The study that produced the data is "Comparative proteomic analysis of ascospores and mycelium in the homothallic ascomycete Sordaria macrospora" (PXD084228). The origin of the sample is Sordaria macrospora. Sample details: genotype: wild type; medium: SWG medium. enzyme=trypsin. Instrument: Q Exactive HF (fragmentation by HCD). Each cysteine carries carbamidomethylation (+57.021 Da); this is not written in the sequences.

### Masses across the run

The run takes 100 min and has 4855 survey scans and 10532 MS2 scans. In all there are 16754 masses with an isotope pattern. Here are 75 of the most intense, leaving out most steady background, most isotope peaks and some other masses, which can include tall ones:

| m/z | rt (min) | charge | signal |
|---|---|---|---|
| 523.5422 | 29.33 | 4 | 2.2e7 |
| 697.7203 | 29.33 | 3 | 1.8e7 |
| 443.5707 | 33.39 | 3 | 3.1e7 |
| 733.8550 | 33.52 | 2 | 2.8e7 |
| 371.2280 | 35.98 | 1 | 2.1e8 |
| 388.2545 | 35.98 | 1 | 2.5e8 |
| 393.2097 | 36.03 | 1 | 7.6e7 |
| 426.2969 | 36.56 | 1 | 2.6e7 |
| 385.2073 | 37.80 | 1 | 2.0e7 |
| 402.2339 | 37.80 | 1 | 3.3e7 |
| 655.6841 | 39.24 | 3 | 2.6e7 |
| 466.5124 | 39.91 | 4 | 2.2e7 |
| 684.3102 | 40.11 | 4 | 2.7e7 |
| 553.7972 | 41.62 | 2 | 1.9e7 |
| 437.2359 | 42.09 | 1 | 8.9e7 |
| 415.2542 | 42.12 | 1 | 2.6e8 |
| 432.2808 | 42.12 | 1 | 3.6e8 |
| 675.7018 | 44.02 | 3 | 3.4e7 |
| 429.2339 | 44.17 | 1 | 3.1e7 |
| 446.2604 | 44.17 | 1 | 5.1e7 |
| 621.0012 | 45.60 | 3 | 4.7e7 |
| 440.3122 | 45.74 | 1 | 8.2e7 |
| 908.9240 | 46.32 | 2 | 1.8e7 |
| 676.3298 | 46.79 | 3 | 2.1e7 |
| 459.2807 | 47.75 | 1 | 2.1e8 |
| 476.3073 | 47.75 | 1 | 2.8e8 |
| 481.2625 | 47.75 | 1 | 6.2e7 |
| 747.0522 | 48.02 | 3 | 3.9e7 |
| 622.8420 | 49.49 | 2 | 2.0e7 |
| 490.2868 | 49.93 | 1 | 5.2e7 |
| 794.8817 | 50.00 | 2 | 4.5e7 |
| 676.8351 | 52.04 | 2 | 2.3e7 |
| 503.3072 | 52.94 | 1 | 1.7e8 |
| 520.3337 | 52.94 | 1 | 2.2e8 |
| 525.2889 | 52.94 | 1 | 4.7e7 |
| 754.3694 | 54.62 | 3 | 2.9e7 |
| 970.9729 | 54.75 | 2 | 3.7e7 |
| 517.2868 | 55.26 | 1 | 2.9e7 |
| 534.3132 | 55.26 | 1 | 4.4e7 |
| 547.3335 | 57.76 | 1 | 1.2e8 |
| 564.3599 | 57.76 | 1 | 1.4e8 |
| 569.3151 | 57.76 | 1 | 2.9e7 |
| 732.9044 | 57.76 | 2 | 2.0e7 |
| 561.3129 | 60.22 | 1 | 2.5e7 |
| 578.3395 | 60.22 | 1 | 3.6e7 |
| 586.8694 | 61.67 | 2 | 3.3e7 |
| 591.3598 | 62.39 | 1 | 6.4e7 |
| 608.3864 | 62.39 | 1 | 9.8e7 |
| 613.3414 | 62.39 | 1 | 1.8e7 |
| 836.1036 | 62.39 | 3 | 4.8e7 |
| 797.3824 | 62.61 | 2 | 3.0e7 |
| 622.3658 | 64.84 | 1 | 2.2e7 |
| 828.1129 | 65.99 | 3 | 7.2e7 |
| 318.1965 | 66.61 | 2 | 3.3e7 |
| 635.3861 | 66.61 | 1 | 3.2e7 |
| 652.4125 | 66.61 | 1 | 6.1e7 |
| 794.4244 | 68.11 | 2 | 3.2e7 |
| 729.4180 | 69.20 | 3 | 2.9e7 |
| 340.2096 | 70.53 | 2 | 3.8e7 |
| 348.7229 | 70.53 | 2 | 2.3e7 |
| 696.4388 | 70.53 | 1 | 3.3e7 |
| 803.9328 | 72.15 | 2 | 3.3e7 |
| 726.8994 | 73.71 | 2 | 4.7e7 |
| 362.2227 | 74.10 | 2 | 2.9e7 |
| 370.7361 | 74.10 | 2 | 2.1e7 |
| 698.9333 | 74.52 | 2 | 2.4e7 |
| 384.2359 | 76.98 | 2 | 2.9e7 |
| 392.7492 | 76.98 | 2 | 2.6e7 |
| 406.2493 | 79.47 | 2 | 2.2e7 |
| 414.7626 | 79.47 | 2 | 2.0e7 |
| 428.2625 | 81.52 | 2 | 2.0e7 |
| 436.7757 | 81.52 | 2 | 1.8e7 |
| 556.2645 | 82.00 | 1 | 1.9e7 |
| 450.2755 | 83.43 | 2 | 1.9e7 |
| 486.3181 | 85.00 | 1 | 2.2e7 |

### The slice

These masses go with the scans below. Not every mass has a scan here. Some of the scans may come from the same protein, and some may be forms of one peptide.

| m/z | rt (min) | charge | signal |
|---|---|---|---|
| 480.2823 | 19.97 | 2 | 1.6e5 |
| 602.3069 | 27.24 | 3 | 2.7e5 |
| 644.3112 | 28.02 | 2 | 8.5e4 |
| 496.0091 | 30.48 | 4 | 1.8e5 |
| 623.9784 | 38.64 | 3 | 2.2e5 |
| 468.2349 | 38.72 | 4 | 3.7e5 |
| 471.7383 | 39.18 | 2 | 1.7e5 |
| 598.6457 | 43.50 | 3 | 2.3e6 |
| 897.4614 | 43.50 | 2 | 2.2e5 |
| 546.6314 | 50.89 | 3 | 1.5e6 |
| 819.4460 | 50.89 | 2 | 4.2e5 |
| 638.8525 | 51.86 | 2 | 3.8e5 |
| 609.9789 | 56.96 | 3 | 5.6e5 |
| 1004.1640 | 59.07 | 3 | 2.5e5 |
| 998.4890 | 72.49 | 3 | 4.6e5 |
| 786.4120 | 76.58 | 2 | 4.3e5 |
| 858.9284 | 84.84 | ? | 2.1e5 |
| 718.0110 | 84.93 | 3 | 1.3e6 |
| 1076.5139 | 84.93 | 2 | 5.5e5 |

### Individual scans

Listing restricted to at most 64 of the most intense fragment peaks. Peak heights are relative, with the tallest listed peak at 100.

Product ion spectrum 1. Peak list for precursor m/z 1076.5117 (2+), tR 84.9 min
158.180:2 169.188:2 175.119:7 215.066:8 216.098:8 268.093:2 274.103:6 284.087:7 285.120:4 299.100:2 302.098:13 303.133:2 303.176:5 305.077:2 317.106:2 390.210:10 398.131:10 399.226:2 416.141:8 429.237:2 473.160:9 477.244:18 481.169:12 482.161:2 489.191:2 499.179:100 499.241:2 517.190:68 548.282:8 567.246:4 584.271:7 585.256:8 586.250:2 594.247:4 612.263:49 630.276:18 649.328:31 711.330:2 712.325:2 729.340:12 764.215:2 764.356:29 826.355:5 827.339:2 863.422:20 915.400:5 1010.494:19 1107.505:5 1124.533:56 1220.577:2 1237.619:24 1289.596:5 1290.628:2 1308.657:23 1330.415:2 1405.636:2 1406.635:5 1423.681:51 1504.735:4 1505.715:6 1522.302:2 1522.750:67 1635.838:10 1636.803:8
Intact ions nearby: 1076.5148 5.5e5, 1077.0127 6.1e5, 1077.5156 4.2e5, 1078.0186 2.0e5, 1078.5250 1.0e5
Proposed peptide: [Acetyl]-GDSNTIVDAINFVDTASSQR (very high)
Protein: FAD/NAD(P)-binding domain-containing protein (SMACR_05687, A0A8S8ZW16)
Ion assignments: y1+ 175.119, b2+ 215.066, internal-NT 216.098, a3+ 274.103, b3-H2O+ 284.087, internal-SNT-H2O 285.120, b3+ 302.098, internal-SNT 303.133, y2+ 303.176, y3+ 390.210, b4-H2O+ 398.131, internal-IVDA 399.226, b4+ 416.141, internal-TIVD 429.237, y4+ 477.244, a5+ 489.191, b5-H2O+ 499.179, b5+ 517.190, y5+ 548.282, b6-H2O+ 612.263, b6+ 630.276, y6+ 649.328, b7-H2O+ 711.330, b7+ 729.340, y7+ 764.356, b8-H2O+ 826.355, b8-NH3+ 827.339, y8+ 863.422, b9+ 915.400, y9+ 1010.494, y10-NH3+ 1107.505, y10+ 1124.533, y11+ 1237.619, b12+ 1289.596, y12+ 1308.657, y13+ 1423.681, y14-H2O+ 1504.735, y14-NH3+ 1505.715, y14+ 1522.750, y15+ 1635.838

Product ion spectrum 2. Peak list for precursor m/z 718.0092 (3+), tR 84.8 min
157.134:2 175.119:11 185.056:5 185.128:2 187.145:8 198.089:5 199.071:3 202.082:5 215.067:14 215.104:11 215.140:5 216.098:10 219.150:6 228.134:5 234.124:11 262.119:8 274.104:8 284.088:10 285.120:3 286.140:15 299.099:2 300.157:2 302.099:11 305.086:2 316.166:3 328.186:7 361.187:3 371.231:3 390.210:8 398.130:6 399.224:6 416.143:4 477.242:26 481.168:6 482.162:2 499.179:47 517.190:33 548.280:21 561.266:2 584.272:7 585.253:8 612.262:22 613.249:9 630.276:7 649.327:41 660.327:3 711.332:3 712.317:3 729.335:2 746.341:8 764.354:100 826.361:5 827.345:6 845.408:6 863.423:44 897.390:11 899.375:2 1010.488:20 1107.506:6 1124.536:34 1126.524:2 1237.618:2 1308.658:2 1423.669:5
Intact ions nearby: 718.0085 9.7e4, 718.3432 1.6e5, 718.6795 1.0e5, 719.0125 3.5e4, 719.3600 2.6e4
The same neutral mass as scan 1, at another charge and at about the same time. The peaks in common include that scan's y5+, y6+, y7+, y8+, y9+, y10+, y11+ and y12+.
Proposed peptide: [Acetyl]-GDSNTIVDAINFVDTASSQR (very high)
Protein: FAD/NAD(P)-binding domain-containing protein (SMACR_05687, A0A8S8ZW16)
Ion assignments: internal-AI-CO 157.134, y1+ 175.119, internal-AI 185.128, internal-TI-CO 187.145, internal-NT-H2O 198.089, internal-SN 202.082, b2+ 215.067, internal-VD 215.104, internal-TI 215.140, internal-NT 216.098, internal-IN 228.134, internal-NF-CO 234.124, internal-NF 262.119, a3+ 274.104, b3-H2O+ 284.088, internal-VDA 286.140, internal-DAI 300.157, b3+ 302.099, y6-H2O++ 316.166, internal-IVD 328.186, internal-NFV 361.187, y3+ 390.210, b4-H2O+ 398.130, internal-IVDA 399.224, b4+ 416.143, y4+ 477.242, b5-H2O+ 499.179, b5+ 517.190, y5+ 548.280, b6-H2O+ 612.262, b6-NH3+ 613.249, b6+ 630.276, y6+ 649.327, b7-H2O+ 711.332, b7-NH3+ 712.317, b7+ 729.335, y7-H2O+ 746.341, y7+ 764.354, b8-H2O+ 826.361, b8-NH3+ 827.345, y8-H2O+ 845.408, y8+ 863.423, b9-H2O+ 897.390, y9+ 1010.488, y10-NH3+ 1107.506, y10+ 1124.536, y11+ 1237.618, y12+ 1308.658

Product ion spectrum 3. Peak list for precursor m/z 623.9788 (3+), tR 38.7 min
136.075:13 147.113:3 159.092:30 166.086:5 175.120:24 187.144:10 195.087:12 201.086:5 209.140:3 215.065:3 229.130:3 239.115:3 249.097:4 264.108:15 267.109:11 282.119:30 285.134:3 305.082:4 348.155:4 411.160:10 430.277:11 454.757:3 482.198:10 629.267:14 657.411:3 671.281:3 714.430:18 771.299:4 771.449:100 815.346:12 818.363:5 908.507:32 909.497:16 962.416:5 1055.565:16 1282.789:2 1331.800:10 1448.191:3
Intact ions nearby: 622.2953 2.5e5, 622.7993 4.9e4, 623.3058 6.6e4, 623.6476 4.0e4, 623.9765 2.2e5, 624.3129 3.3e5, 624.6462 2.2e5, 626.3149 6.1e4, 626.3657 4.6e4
Proposed peptide: SGHEAFWFHGGNLALAR (very high)
Protein: FAD/NAD(P)-binding domain-containing protein (SMACR_05687, A0A8S8ZW16)
Ion assignments: imm. W 159.092, y1+ 175.120, internal-GH 195.087, internal-EA 201.086, y2-NH3+ 229.130, internal-HE-CO 239.115, internal-HE-H2O 249.097, b3-H2O+ 264.108, internal-HE 267.109, b3+ 282.119, internal-FH 285.134, internal-EAF 348.155, b4+ 411.160, y4+ 430.277, y9++ 454.757, b5+ 482.198, b6+ 629.267, y6+ 657.411, y7+ 714.430, y8+ 771.449, b7+ 815.346, y9+ 908.507, b8+ 962.416, y10+ 1055.565

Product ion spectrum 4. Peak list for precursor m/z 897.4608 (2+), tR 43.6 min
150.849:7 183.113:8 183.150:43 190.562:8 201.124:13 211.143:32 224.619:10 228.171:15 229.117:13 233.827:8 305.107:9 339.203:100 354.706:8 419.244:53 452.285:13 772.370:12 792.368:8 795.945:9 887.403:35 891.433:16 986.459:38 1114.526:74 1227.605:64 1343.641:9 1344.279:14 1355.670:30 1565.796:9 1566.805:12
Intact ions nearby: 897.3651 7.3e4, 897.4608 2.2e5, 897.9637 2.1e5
Proposed peptide: EVPLQIQVDESHPFR (very high)
Protein: FAD/NAD(P)-binding domain-containing protein (SMACR_05687, A0A8S8ZW16)
Ion assignments: internal-PL-CO 183.150, a2+ 201.124, internal-PL 211.143, b2+ 229.117, internal-PLQ 339.203, y3+ 419.244, internal-PLQI 452.285, y6+ 772.370, y7+ 887.403, y8+ 986.459, y9+ 1114.526, y10+ 1227.605, y11+ 1355.670, y13+ 1565.796, y13+ 13C 1566.805

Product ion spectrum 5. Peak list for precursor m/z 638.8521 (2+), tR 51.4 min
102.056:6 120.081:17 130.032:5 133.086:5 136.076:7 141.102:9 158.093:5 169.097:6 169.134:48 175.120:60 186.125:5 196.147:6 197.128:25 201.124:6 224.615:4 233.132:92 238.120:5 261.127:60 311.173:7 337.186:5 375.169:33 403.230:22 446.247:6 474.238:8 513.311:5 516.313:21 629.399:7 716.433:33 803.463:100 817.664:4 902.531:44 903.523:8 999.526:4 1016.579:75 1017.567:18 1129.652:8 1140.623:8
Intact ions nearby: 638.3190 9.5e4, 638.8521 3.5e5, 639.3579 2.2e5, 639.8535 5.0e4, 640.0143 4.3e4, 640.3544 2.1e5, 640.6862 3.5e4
Proposed peptide: M[Oxidation]LNVSSLIIDR (very high)
Protein: FAD/NAD(P)-binding domain-containing protein (SMACR_05687, A0A8S8ZW16)
Ion assignments: y1-NH3+ 158.093, y1+ 175.120, b2-CH4SO+ 197.128, internal-SL 201.124, a2+ 233.132, b2+ 261.127, b3-CH4SO+ 311.173, b3+ 375.169, y3+ 403.230, a4+ 446.247, b4+ 474.238, y4+ 516.313, y5+ 629.399, y6+ 716.433, y7+ 803.463, y8+ 902.531, y9+ 1016.579, y10+ 1129.652

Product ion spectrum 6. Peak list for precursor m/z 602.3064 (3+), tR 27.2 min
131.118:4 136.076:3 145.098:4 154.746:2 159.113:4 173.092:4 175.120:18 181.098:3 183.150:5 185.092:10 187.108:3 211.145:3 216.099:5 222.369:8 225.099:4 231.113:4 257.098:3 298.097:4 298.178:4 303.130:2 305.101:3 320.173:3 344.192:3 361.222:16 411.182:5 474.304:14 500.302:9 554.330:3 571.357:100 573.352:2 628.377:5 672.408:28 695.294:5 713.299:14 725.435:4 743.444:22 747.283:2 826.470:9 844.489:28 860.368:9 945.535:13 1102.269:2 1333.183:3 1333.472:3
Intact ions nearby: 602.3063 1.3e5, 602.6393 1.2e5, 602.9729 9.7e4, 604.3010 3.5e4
Proposed peptide: LCHSSQFTTATPLSVR (very high)
Protein: FAD/NAD(P)-binding domain-containing protein (SMACR_05687, A0A8S8ZW16)
Ion assignments: internal-TA-CO 145.098, internal-SV-CO 159.113, internal-TA 173.092, y1+ 175.120, internal-PL-CO 183.150, internal-SV 187.108, internal-PL 211.145, internal-SQ 216.099, internal-HS 225.099, internal-CH 298.097, internal-PLS 298.178, internal-SSQ 303.130, y3-NH3+ 344.192, y3+ 361.222, b3+ 411.182, y4+ 474.304, y5-NH3+ 554.330, y5+ 571.357, y6+ 672.408, b6-H2O+ 695.294, b6+ 713.299, y7-H2O+ 725.435, y7+ 743.444, y8-H2O+ 826.470, y8+ 844.489, b7+ 860.368, y9+ 945.535

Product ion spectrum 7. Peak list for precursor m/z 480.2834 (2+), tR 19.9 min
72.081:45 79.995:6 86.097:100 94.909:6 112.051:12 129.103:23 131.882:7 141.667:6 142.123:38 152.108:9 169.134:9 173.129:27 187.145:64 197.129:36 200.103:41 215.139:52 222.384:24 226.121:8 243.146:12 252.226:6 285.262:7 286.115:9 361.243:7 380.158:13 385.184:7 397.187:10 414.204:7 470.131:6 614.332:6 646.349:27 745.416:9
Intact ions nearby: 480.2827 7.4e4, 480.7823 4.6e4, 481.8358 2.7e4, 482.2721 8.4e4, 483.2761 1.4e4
Proposed peptide: none found

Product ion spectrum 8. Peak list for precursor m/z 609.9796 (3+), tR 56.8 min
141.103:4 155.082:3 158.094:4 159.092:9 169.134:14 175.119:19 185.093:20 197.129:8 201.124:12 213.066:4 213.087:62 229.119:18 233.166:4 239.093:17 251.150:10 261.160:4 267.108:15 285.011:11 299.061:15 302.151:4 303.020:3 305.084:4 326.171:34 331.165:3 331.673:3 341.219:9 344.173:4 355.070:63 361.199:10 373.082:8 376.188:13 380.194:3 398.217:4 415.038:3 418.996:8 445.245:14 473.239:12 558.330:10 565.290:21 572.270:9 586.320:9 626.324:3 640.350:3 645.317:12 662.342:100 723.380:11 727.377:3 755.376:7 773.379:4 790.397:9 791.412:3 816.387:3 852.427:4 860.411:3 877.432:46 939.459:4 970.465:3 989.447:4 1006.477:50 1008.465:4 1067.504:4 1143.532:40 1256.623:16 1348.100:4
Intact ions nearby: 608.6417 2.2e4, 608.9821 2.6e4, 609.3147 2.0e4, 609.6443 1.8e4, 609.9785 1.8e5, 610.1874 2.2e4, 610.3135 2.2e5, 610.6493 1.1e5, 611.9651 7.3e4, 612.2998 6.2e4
Proposed peptide: VPDLFLHESQPGFWR (very high)
Protein: FAD/NAD(P)-binding domain-containing protein (SMACR_05687, A0A8S8ZW16)
Ion assignments: internal-PG 155.082, y1-NH3+ 158.094, imm. W 159.092, a2+ 169.134, y1+ 175.119, internal-PD-CO 185.093, b2+ 197.129, internal-DL-CO 201.124, internal-PD 213.087, internal-DL 229.119, internal-LF-CO 233.166, internal-LH 251.150, internal-LF 261.160, internal-HE 267.108, internal-PGF 302.151, internal-PDL 326.171, y5++ 331.673, y2-NH3+ 344.173, y2+ 361.199, internal-DLF 376.188, internal-LHE 380.194, internal-FLH 398.217, internal-PDLF 473.239, y4+ 565.290, y9++ 572.270, internal-PDLFL 586.320, y5-NH3+ 645.317, y5+ 662.342, internal-PDLFLH 723.380, y6-NH3+ 773.379, y6+ 790.397, y7-NH3+ 860.411, y7+ 877.432, y8-NH3+ 989.447, y8+ 1006.477, y9+ 1143.532, y10+ 1256.623

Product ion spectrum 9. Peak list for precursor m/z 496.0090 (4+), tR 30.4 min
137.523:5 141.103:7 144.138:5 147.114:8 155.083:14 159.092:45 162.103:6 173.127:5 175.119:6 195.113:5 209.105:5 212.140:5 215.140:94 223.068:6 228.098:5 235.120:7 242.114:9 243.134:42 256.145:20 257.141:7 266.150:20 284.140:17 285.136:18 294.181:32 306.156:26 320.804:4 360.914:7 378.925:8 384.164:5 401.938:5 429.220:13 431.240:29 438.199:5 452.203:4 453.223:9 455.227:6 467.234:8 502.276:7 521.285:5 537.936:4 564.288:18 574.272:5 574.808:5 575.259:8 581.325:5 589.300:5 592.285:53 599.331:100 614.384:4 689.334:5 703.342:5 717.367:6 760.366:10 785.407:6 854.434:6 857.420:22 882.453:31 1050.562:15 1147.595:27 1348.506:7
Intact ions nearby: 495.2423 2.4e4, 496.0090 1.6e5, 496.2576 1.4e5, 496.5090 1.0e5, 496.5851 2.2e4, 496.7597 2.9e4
Proposed peptide: IEPGSVNHPPAPWPAHFK (very high)
Protein: FAD/NAD(P)-binding domain-containing protein (SMACR_05687, A0A8S8ZW16)
Ion assignments: y1+ 147.114, internal-PG 155.083, imm. W 159.092, internal-PP 195.113, internal-AH 209.105, a2+ 215.140, internal-HP 235.120, internal-PGS 242.114, b2+ 243.134, internal-PW-CO 256.145, internal-HF-CO 257.141, internal-PPA 266.150, internal-PW 284.140, internal-HF 285.136, y2+ 294.181, internal-PAH 306.156, y3+ 431.240, internal-PAHF 453.223, internal-PGSVN 455.227, y4+ 502.276, internal-PGSVNH 592.285, y5+ 599.331, y6+ 785.407, y7+ 882.453, y9+ 1050.562, y10+ 1147.595

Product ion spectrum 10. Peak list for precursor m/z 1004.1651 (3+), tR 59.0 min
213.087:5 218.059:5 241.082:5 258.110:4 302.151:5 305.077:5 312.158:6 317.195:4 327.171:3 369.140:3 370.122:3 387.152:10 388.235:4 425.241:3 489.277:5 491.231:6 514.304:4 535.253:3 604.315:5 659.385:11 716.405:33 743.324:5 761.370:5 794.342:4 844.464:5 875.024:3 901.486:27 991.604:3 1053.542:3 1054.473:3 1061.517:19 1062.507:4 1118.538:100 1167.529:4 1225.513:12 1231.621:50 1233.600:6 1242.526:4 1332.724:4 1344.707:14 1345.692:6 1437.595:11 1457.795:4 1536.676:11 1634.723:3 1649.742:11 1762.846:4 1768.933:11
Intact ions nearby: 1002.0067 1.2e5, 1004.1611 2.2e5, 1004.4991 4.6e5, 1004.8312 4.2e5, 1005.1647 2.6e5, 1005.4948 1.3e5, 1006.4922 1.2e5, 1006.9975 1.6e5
Proposed peptide: QEEINFTNHEPDVLILGCGQGGLTAAAR (very high)
Protein: FAD/NAD(P)-binding domain-containing protein (SMACR_05687, A0A8S8ZW16)
Ion assignments: internal-PD 213.087, internal-GC 218.059, b2-NH3+ 241.082, b2+ 258.110, internal-PDV 312.158, y3+ 317.195, b3-H2O+ 369.140, b3-NH3+ 370.122, b3+ 387.152, y4+ 388.235, internal-PDVL 425.241, y5+ 489.277, y7+ 659.385, y8+ 716.405, y9+ 844.464, y10+ 901.486, y11+ 1061.517, y12+ 1118.538, b10-NH3+ 1225.513, y13+ 1231.621, y14+ 1344.707, b12-NH3+ 1437.595, y15+ 1457.795, b13-NH3+ 1536.676, b14-NH3+ 1649.742, b15-NH3+ 1762.846, y18+ 1768.933

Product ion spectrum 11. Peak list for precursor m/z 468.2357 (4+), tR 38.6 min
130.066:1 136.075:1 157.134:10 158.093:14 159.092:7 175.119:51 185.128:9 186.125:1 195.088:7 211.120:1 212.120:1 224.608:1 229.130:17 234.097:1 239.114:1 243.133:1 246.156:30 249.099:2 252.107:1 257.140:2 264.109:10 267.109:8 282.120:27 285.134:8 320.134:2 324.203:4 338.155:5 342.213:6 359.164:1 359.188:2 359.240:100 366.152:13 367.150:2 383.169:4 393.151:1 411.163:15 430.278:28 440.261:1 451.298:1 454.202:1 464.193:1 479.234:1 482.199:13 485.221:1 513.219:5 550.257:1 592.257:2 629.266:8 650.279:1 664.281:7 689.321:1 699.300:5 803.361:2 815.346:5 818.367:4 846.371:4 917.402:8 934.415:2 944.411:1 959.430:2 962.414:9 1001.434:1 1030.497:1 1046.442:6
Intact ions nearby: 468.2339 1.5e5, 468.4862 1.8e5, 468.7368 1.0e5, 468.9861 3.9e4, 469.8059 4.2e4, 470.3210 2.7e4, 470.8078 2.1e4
Same neutral mass as scan 3, in a different charge state and at about the same time. The peaks in common include that scan's b3+, b4+, b5+, b6+, b7+, b8+, y1+ and y4+.
Proposed peptide: SGHEAFWFHGGNLALAR (very high)
Protein: FAD/NAD(P)-binding domain-containing protein (SMACR_05687, A0A8S8ZW16)
Ion assignments: internal-LA-CO 157.134, y1-NH3+ 158.093, imm. W 159.092, y1+ 175.119, internal-LA 185.128, internal-GH 195.088, y2-NH3+ 229.130, internal-HE-CO 239.114, y2+ 246.156, internal-HE-H2O 249.099, internal-HGG 252.107, internal-FH-CO 257.140, b3-H2O+ 264.109, internal-HE 267.109, b3+ 282.120, internal-FH 285.134, y3-NH3+ 342.213, y3+ 359.240, internal-HGGN 366.152, a4+ 383.169, b4-H2O+ 393.151, b4+ 411.163, y4+ 430.278, a5+ 454.202, b5-H2O+ 464.193, b5+ 482.199, b6+ 629.266, b12++ 664.281, b7+ 815.346, a8+ 934.415, b8-H2O+ 944.411, b8+ 962.414

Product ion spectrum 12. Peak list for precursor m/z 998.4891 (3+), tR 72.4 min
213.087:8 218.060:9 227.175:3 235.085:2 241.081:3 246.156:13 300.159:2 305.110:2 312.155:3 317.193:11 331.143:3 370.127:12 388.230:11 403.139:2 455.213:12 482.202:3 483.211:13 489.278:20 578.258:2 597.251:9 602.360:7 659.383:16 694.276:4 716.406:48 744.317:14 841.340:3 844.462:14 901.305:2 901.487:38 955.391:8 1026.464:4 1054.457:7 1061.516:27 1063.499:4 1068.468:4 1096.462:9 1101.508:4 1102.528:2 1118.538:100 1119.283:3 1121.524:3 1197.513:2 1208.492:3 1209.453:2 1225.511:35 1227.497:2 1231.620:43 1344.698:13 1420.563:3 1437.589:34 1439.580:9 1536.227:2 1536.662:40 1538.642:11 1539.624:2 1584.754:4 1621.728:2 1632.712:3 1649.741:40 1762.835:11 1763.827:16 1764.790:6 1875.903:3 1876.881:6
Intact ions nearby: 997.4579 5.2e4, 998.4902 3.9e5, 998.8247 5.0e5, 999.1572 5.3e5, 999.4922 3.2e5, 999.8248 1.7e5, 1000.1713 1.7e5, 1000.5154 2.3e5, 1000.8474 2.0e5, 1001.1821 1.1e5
Against scan 10, this peptide measures about 17.03 Da lighter. Shared peaks include scan 10's y7+, y8+, y9+, y10+, y11+, y12+, y13+ and y14+. Shifted by that mass: scan 10's b2+ to 241.081, b3+ to 370.127.
Proposed peptide: [Gln->pyro-Glu]-QEEINFTNHEPDVLILGCGQGGLTAAAR (very high)
Protein: FAD/NAD(P)-binding domain-containing protein (SMACR_05687, A0A8S8ZW16)
Ion assignments: a2+ 213.087, internal-GC 218.060, internal-LI 227.175, b2+ 241.081, y2+ 246.156, internal-PDV 312.155, y3+ 317.193, internal-LGC 331.143, b3+ 370.127, y4+ 388.230, internal-GCGQ 403.139, a4+ 455.213, internal-TNHE 482.202, b4+ 483.211, y5+ 489.278, b5+ 597.251, y6+ 602.360, y7+ 659.383, y8+ 716.406, b6+ 744.317, y9+ 844.462, y10+ 901.487, y11+ 1061.516, a9+ 1068.468, b9+ 1096.462, y12-NH3+ 1101.508, y12+ 1118.538, a10+ 1197.513, b10-NH3+ 1208.492, b10+ 1225.511, y13+ 1231.620, y14+ 1344.698, b12-NH3+ 1420.563, b12+ 1437.589, b13+ 1536.662, b14-NH3+ 1632.712, b14+ 1649.741, b15+ 1762.835, b15+ 13C 1763.827, b16+ 1875.903

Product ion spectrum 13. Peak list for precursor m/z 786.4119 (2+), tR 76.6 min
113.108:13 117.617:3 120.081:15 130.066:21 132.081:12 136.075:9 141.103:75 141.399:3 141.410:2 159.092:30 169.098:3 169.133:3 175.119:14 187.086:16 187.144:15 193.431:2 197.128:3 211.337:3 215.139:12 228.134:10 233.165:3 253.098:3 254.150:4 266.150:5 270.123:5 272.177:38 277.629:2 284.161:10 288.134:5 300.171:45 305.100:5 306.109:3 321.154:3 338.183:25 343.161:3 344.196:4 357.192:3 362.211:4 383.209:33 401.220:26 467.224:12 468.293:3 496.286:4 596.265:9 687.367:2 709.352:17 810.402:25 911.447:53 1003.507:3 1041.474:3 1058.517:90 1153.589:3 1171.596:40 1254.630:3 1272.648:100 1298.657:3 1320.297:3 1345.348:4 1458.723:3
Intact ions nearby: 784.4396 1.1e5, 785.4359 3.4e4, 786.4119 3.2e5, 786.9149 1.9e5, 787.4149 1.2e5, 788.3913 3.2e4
Proposed peptide: IWTLFTTLEEYR (very high)
Protein: FAD/NAD(P)-binding domain-containing protein (SMACR_05687, A0A8S8ZW16)
Ion assignments: imm. F 120.081, imm. Y 136.075, imm. W 159.092, y1+ 175.119, internal-TL-CO 187.144, internal-TL-H2O 197.128, internal-TL 215.139, internal-WT-H2O 270.123, a2+ 272.177, internal-WT 288.134, b2+ 300.171, y2-NH3+ 321.154, y2+ 338.183, b3-H2O+ 383.209, b3+ 401.220, y3+ 467.224, b4-H2O+ 496.286, y4+ 596.265, y5+ 709.352, y6+ 810.402, y7+ 911.447, y8+ 1058.517, y9-H2O+ 1153.589, y9+ 1171.596, y10-H2O+ 1254.630, y10+ 1272.648, y11+ 1458.723

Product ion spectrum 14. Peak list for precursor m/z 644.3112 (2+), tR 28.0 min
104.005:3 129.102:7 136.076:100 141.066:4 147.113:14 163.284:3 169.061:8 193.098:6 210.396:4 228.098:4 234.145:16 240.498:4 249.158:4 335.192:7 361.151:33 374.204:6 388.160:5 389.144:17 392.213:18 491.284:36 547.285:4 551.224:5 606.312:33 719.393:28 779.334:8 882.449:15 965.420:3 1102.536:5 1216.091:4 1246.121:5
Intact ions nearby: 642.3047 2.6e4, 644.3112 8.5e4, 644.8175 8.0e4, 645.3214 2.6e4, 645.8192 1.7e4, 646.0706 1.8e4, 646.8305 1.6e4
Proposed peptide: QGGYYIDVGTSK (high)
Protein: FAD/NAD(P)-binding domain-containing protein (SMACR_05687, A0A8S8ZW16)
Ion assignments: y1-H2O+ 129.102, imm. Y 136.076, y1+ 147.113, b2-NH3+ 169.061, y2+ 234.145, y3+ 335.192, y4-H2O+ 374.204, b4-H2O+ 388.160, b4-NH3+ 389.144, y4+ 392.213, y5+ 491.284, b5-H2O+ 551.224, y6+ 606.312, y7+ 719.393, b7-H2O+ 779.334, y8+ 882.449, y10+ 1102.536

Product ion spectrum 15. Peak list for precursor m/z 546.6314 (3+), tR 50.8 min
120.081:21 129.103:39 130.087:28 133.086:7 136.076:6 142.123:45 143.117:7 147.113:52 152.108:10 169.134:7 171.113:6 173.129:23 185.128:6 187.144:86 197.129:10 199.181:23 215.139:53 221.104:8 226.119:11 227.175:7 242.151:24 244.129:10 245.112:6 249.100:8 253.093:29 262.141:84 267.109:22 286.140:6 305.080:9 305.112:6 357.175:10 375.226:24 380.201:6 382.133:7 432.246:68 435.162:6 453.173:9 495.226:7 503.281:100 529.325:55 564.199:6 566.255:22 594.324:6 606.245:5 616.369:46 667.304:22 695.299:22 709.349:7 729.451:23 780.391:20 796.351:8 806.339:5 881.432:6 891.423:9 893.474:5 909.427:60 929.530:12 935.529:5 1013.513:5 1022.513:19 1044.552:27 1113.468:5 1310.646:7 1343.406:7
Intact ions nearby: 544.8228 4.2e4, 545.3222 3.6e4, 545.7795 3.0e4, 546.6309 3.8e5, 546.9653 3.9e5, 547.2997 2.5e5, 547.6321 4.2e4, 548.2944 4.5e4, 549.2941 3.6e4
Proposed peptide: LTIEHDAELLAGLDK (very high)
Protein: FAD/NAD(P)-binding domain-containing protein (SMACR_05687, A0A8S8ZW16)
Ion assignments: y1-H2O+ 129.103, y1-NH3+ 130.087, internal-GL-CO 143.117, y1+ 147.113, internal-GL 171.113, internal-LA 185.128, a2+ 187.144, b2-H2O+ 197.129, internal-LL-CO 199.181, b2+ 215.139, internal-LL 227.175, internal-LAG 242.151, y2-H2O+ 244.129, y2-NH3+ 245.112, internal-EH-H2O 249.100, internal-HD 253.093, y2+ 262.141, internal-EH 267.109, internal-GLD 286.140, internal-AGLD 357.175, y3+ 375.226, internal-EHD 382.133, y4+ 432.246, internal-EHDA 453.173, y5+ 503.281, b5+ 594.324, y6+ 616.369, b6+ 709.349, y7+ 729.451, b7+ 780.391, a8+ 881.432, b8-H2O+ 891.423, b8+ 909.427, y9+ 929.530, b9+ 1022.513, y10+ 1044.552, y12+ 1310.646

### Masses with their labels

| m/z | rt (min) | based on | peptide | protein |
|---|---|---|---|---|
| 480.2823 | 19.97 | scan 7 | not assigned | - |
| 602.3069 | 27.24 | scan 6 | LCHSSQFTTATPLSVR | FAD/NAD(P)-binding domain-containing protein (A0A8S8ZW16) |
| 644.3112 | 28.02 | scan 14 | QGGYYIDVGTSK | FAD/NAD(P)-binding domain-containing protein (A0A8S8ZW16) |
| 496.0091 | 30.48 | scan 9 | IEPGSVNHPPAPWPAHFK | FAD/NAD(P)-binding domain-containing protein (A0A8S8ZW16) |
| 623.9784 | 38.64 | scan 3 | SGHEAFWFHGGNLALAR | FAD/NAD(P)-binding domain-containing protein (A0A8S8ZW16) |
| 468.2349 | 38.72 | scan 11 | SGHEAFWFHGGNLALAR | FAD/NAD(P)-binding domain-containing protein (A0A8S8ZW16) |
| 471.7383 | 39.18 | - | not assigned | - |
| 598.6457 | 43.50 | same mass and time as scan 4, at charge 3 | EVPLQIQVDESHPFR | FAD/NAD(P)-binding domain-containing protein (A0A8S8ZW16) |
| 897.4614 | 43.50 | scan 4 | EVPLQIQVDESHPFR | FAD/NAD(P)-binding domain-containing protein (A0A8S8ZW16) |
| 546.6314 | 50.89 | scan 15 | LTIEHDAELLAGLDK | FAD/NAD(P)-binding domain-containing protein (A0A8S8ZW16) |
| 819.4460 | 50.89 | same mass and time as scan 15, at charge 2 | LTIEHDAELLAGLDK | FAD/NAD(P)-binding domain-containing protein (A0A8S8ZW16) |
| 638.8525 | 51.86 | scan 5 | M[Oxidation]LNVSSLIIDR | FAD/NAD(P)-binding domain-containing protein (A0A8S8ZW16) |
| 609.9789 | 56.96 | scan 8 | VPDLFLHESQPGFWR | FAD/NAD(P)-binding domain-containing protein (A0A8S8ZW16) |
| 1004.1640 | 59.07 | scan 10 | QEEINFTNHEPDVLILGCGQGGLTAAAR | FAD/NAD(P)-binding domain-containing protein (A0A8S8ZW16) |
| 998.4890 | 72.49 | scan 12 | [Gln->pyro-Glu]-QEEINFTNHEPDVLILGCGQGGLTAAAR | FAD/NAD(P)-binding domain-containing protein (A0A8S8ZW16) |
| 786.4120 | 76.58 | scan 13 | IWTLFTTLEEYR | FAD/NAD(P)-binding domain-containing protein (A0A8S8ZW16) |
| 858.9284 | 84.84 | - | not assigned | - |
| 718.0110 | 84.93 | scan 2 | [Acetyl]-GDSNTIVDAINFVDTASSQR | FAD/NAD(P)-binding domain-containing protein (A0A8S8ZW16) |
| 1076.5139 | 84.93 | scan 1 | [Acetyl]-GDSNTIVDAINFVDTASSQR | FAD/NAD(P)-binding domain-containing protein (A0A8S8ZW16) |

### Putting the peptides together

- Scans 1, 2, 3, 4, 5, 6, 8, 9, 10, 11, 12, 13, 14 and 15: 11 peptides of FAD/NAD(P)-binding domain-containing protein (SMACR_05687, A0A8S8ZW16). These scans cover residues 2-39, 65-79, 109-123, 169-180, 210-237, 240-250, 397-412, 497-511, 533-544 and 625-641 of its 659 residues.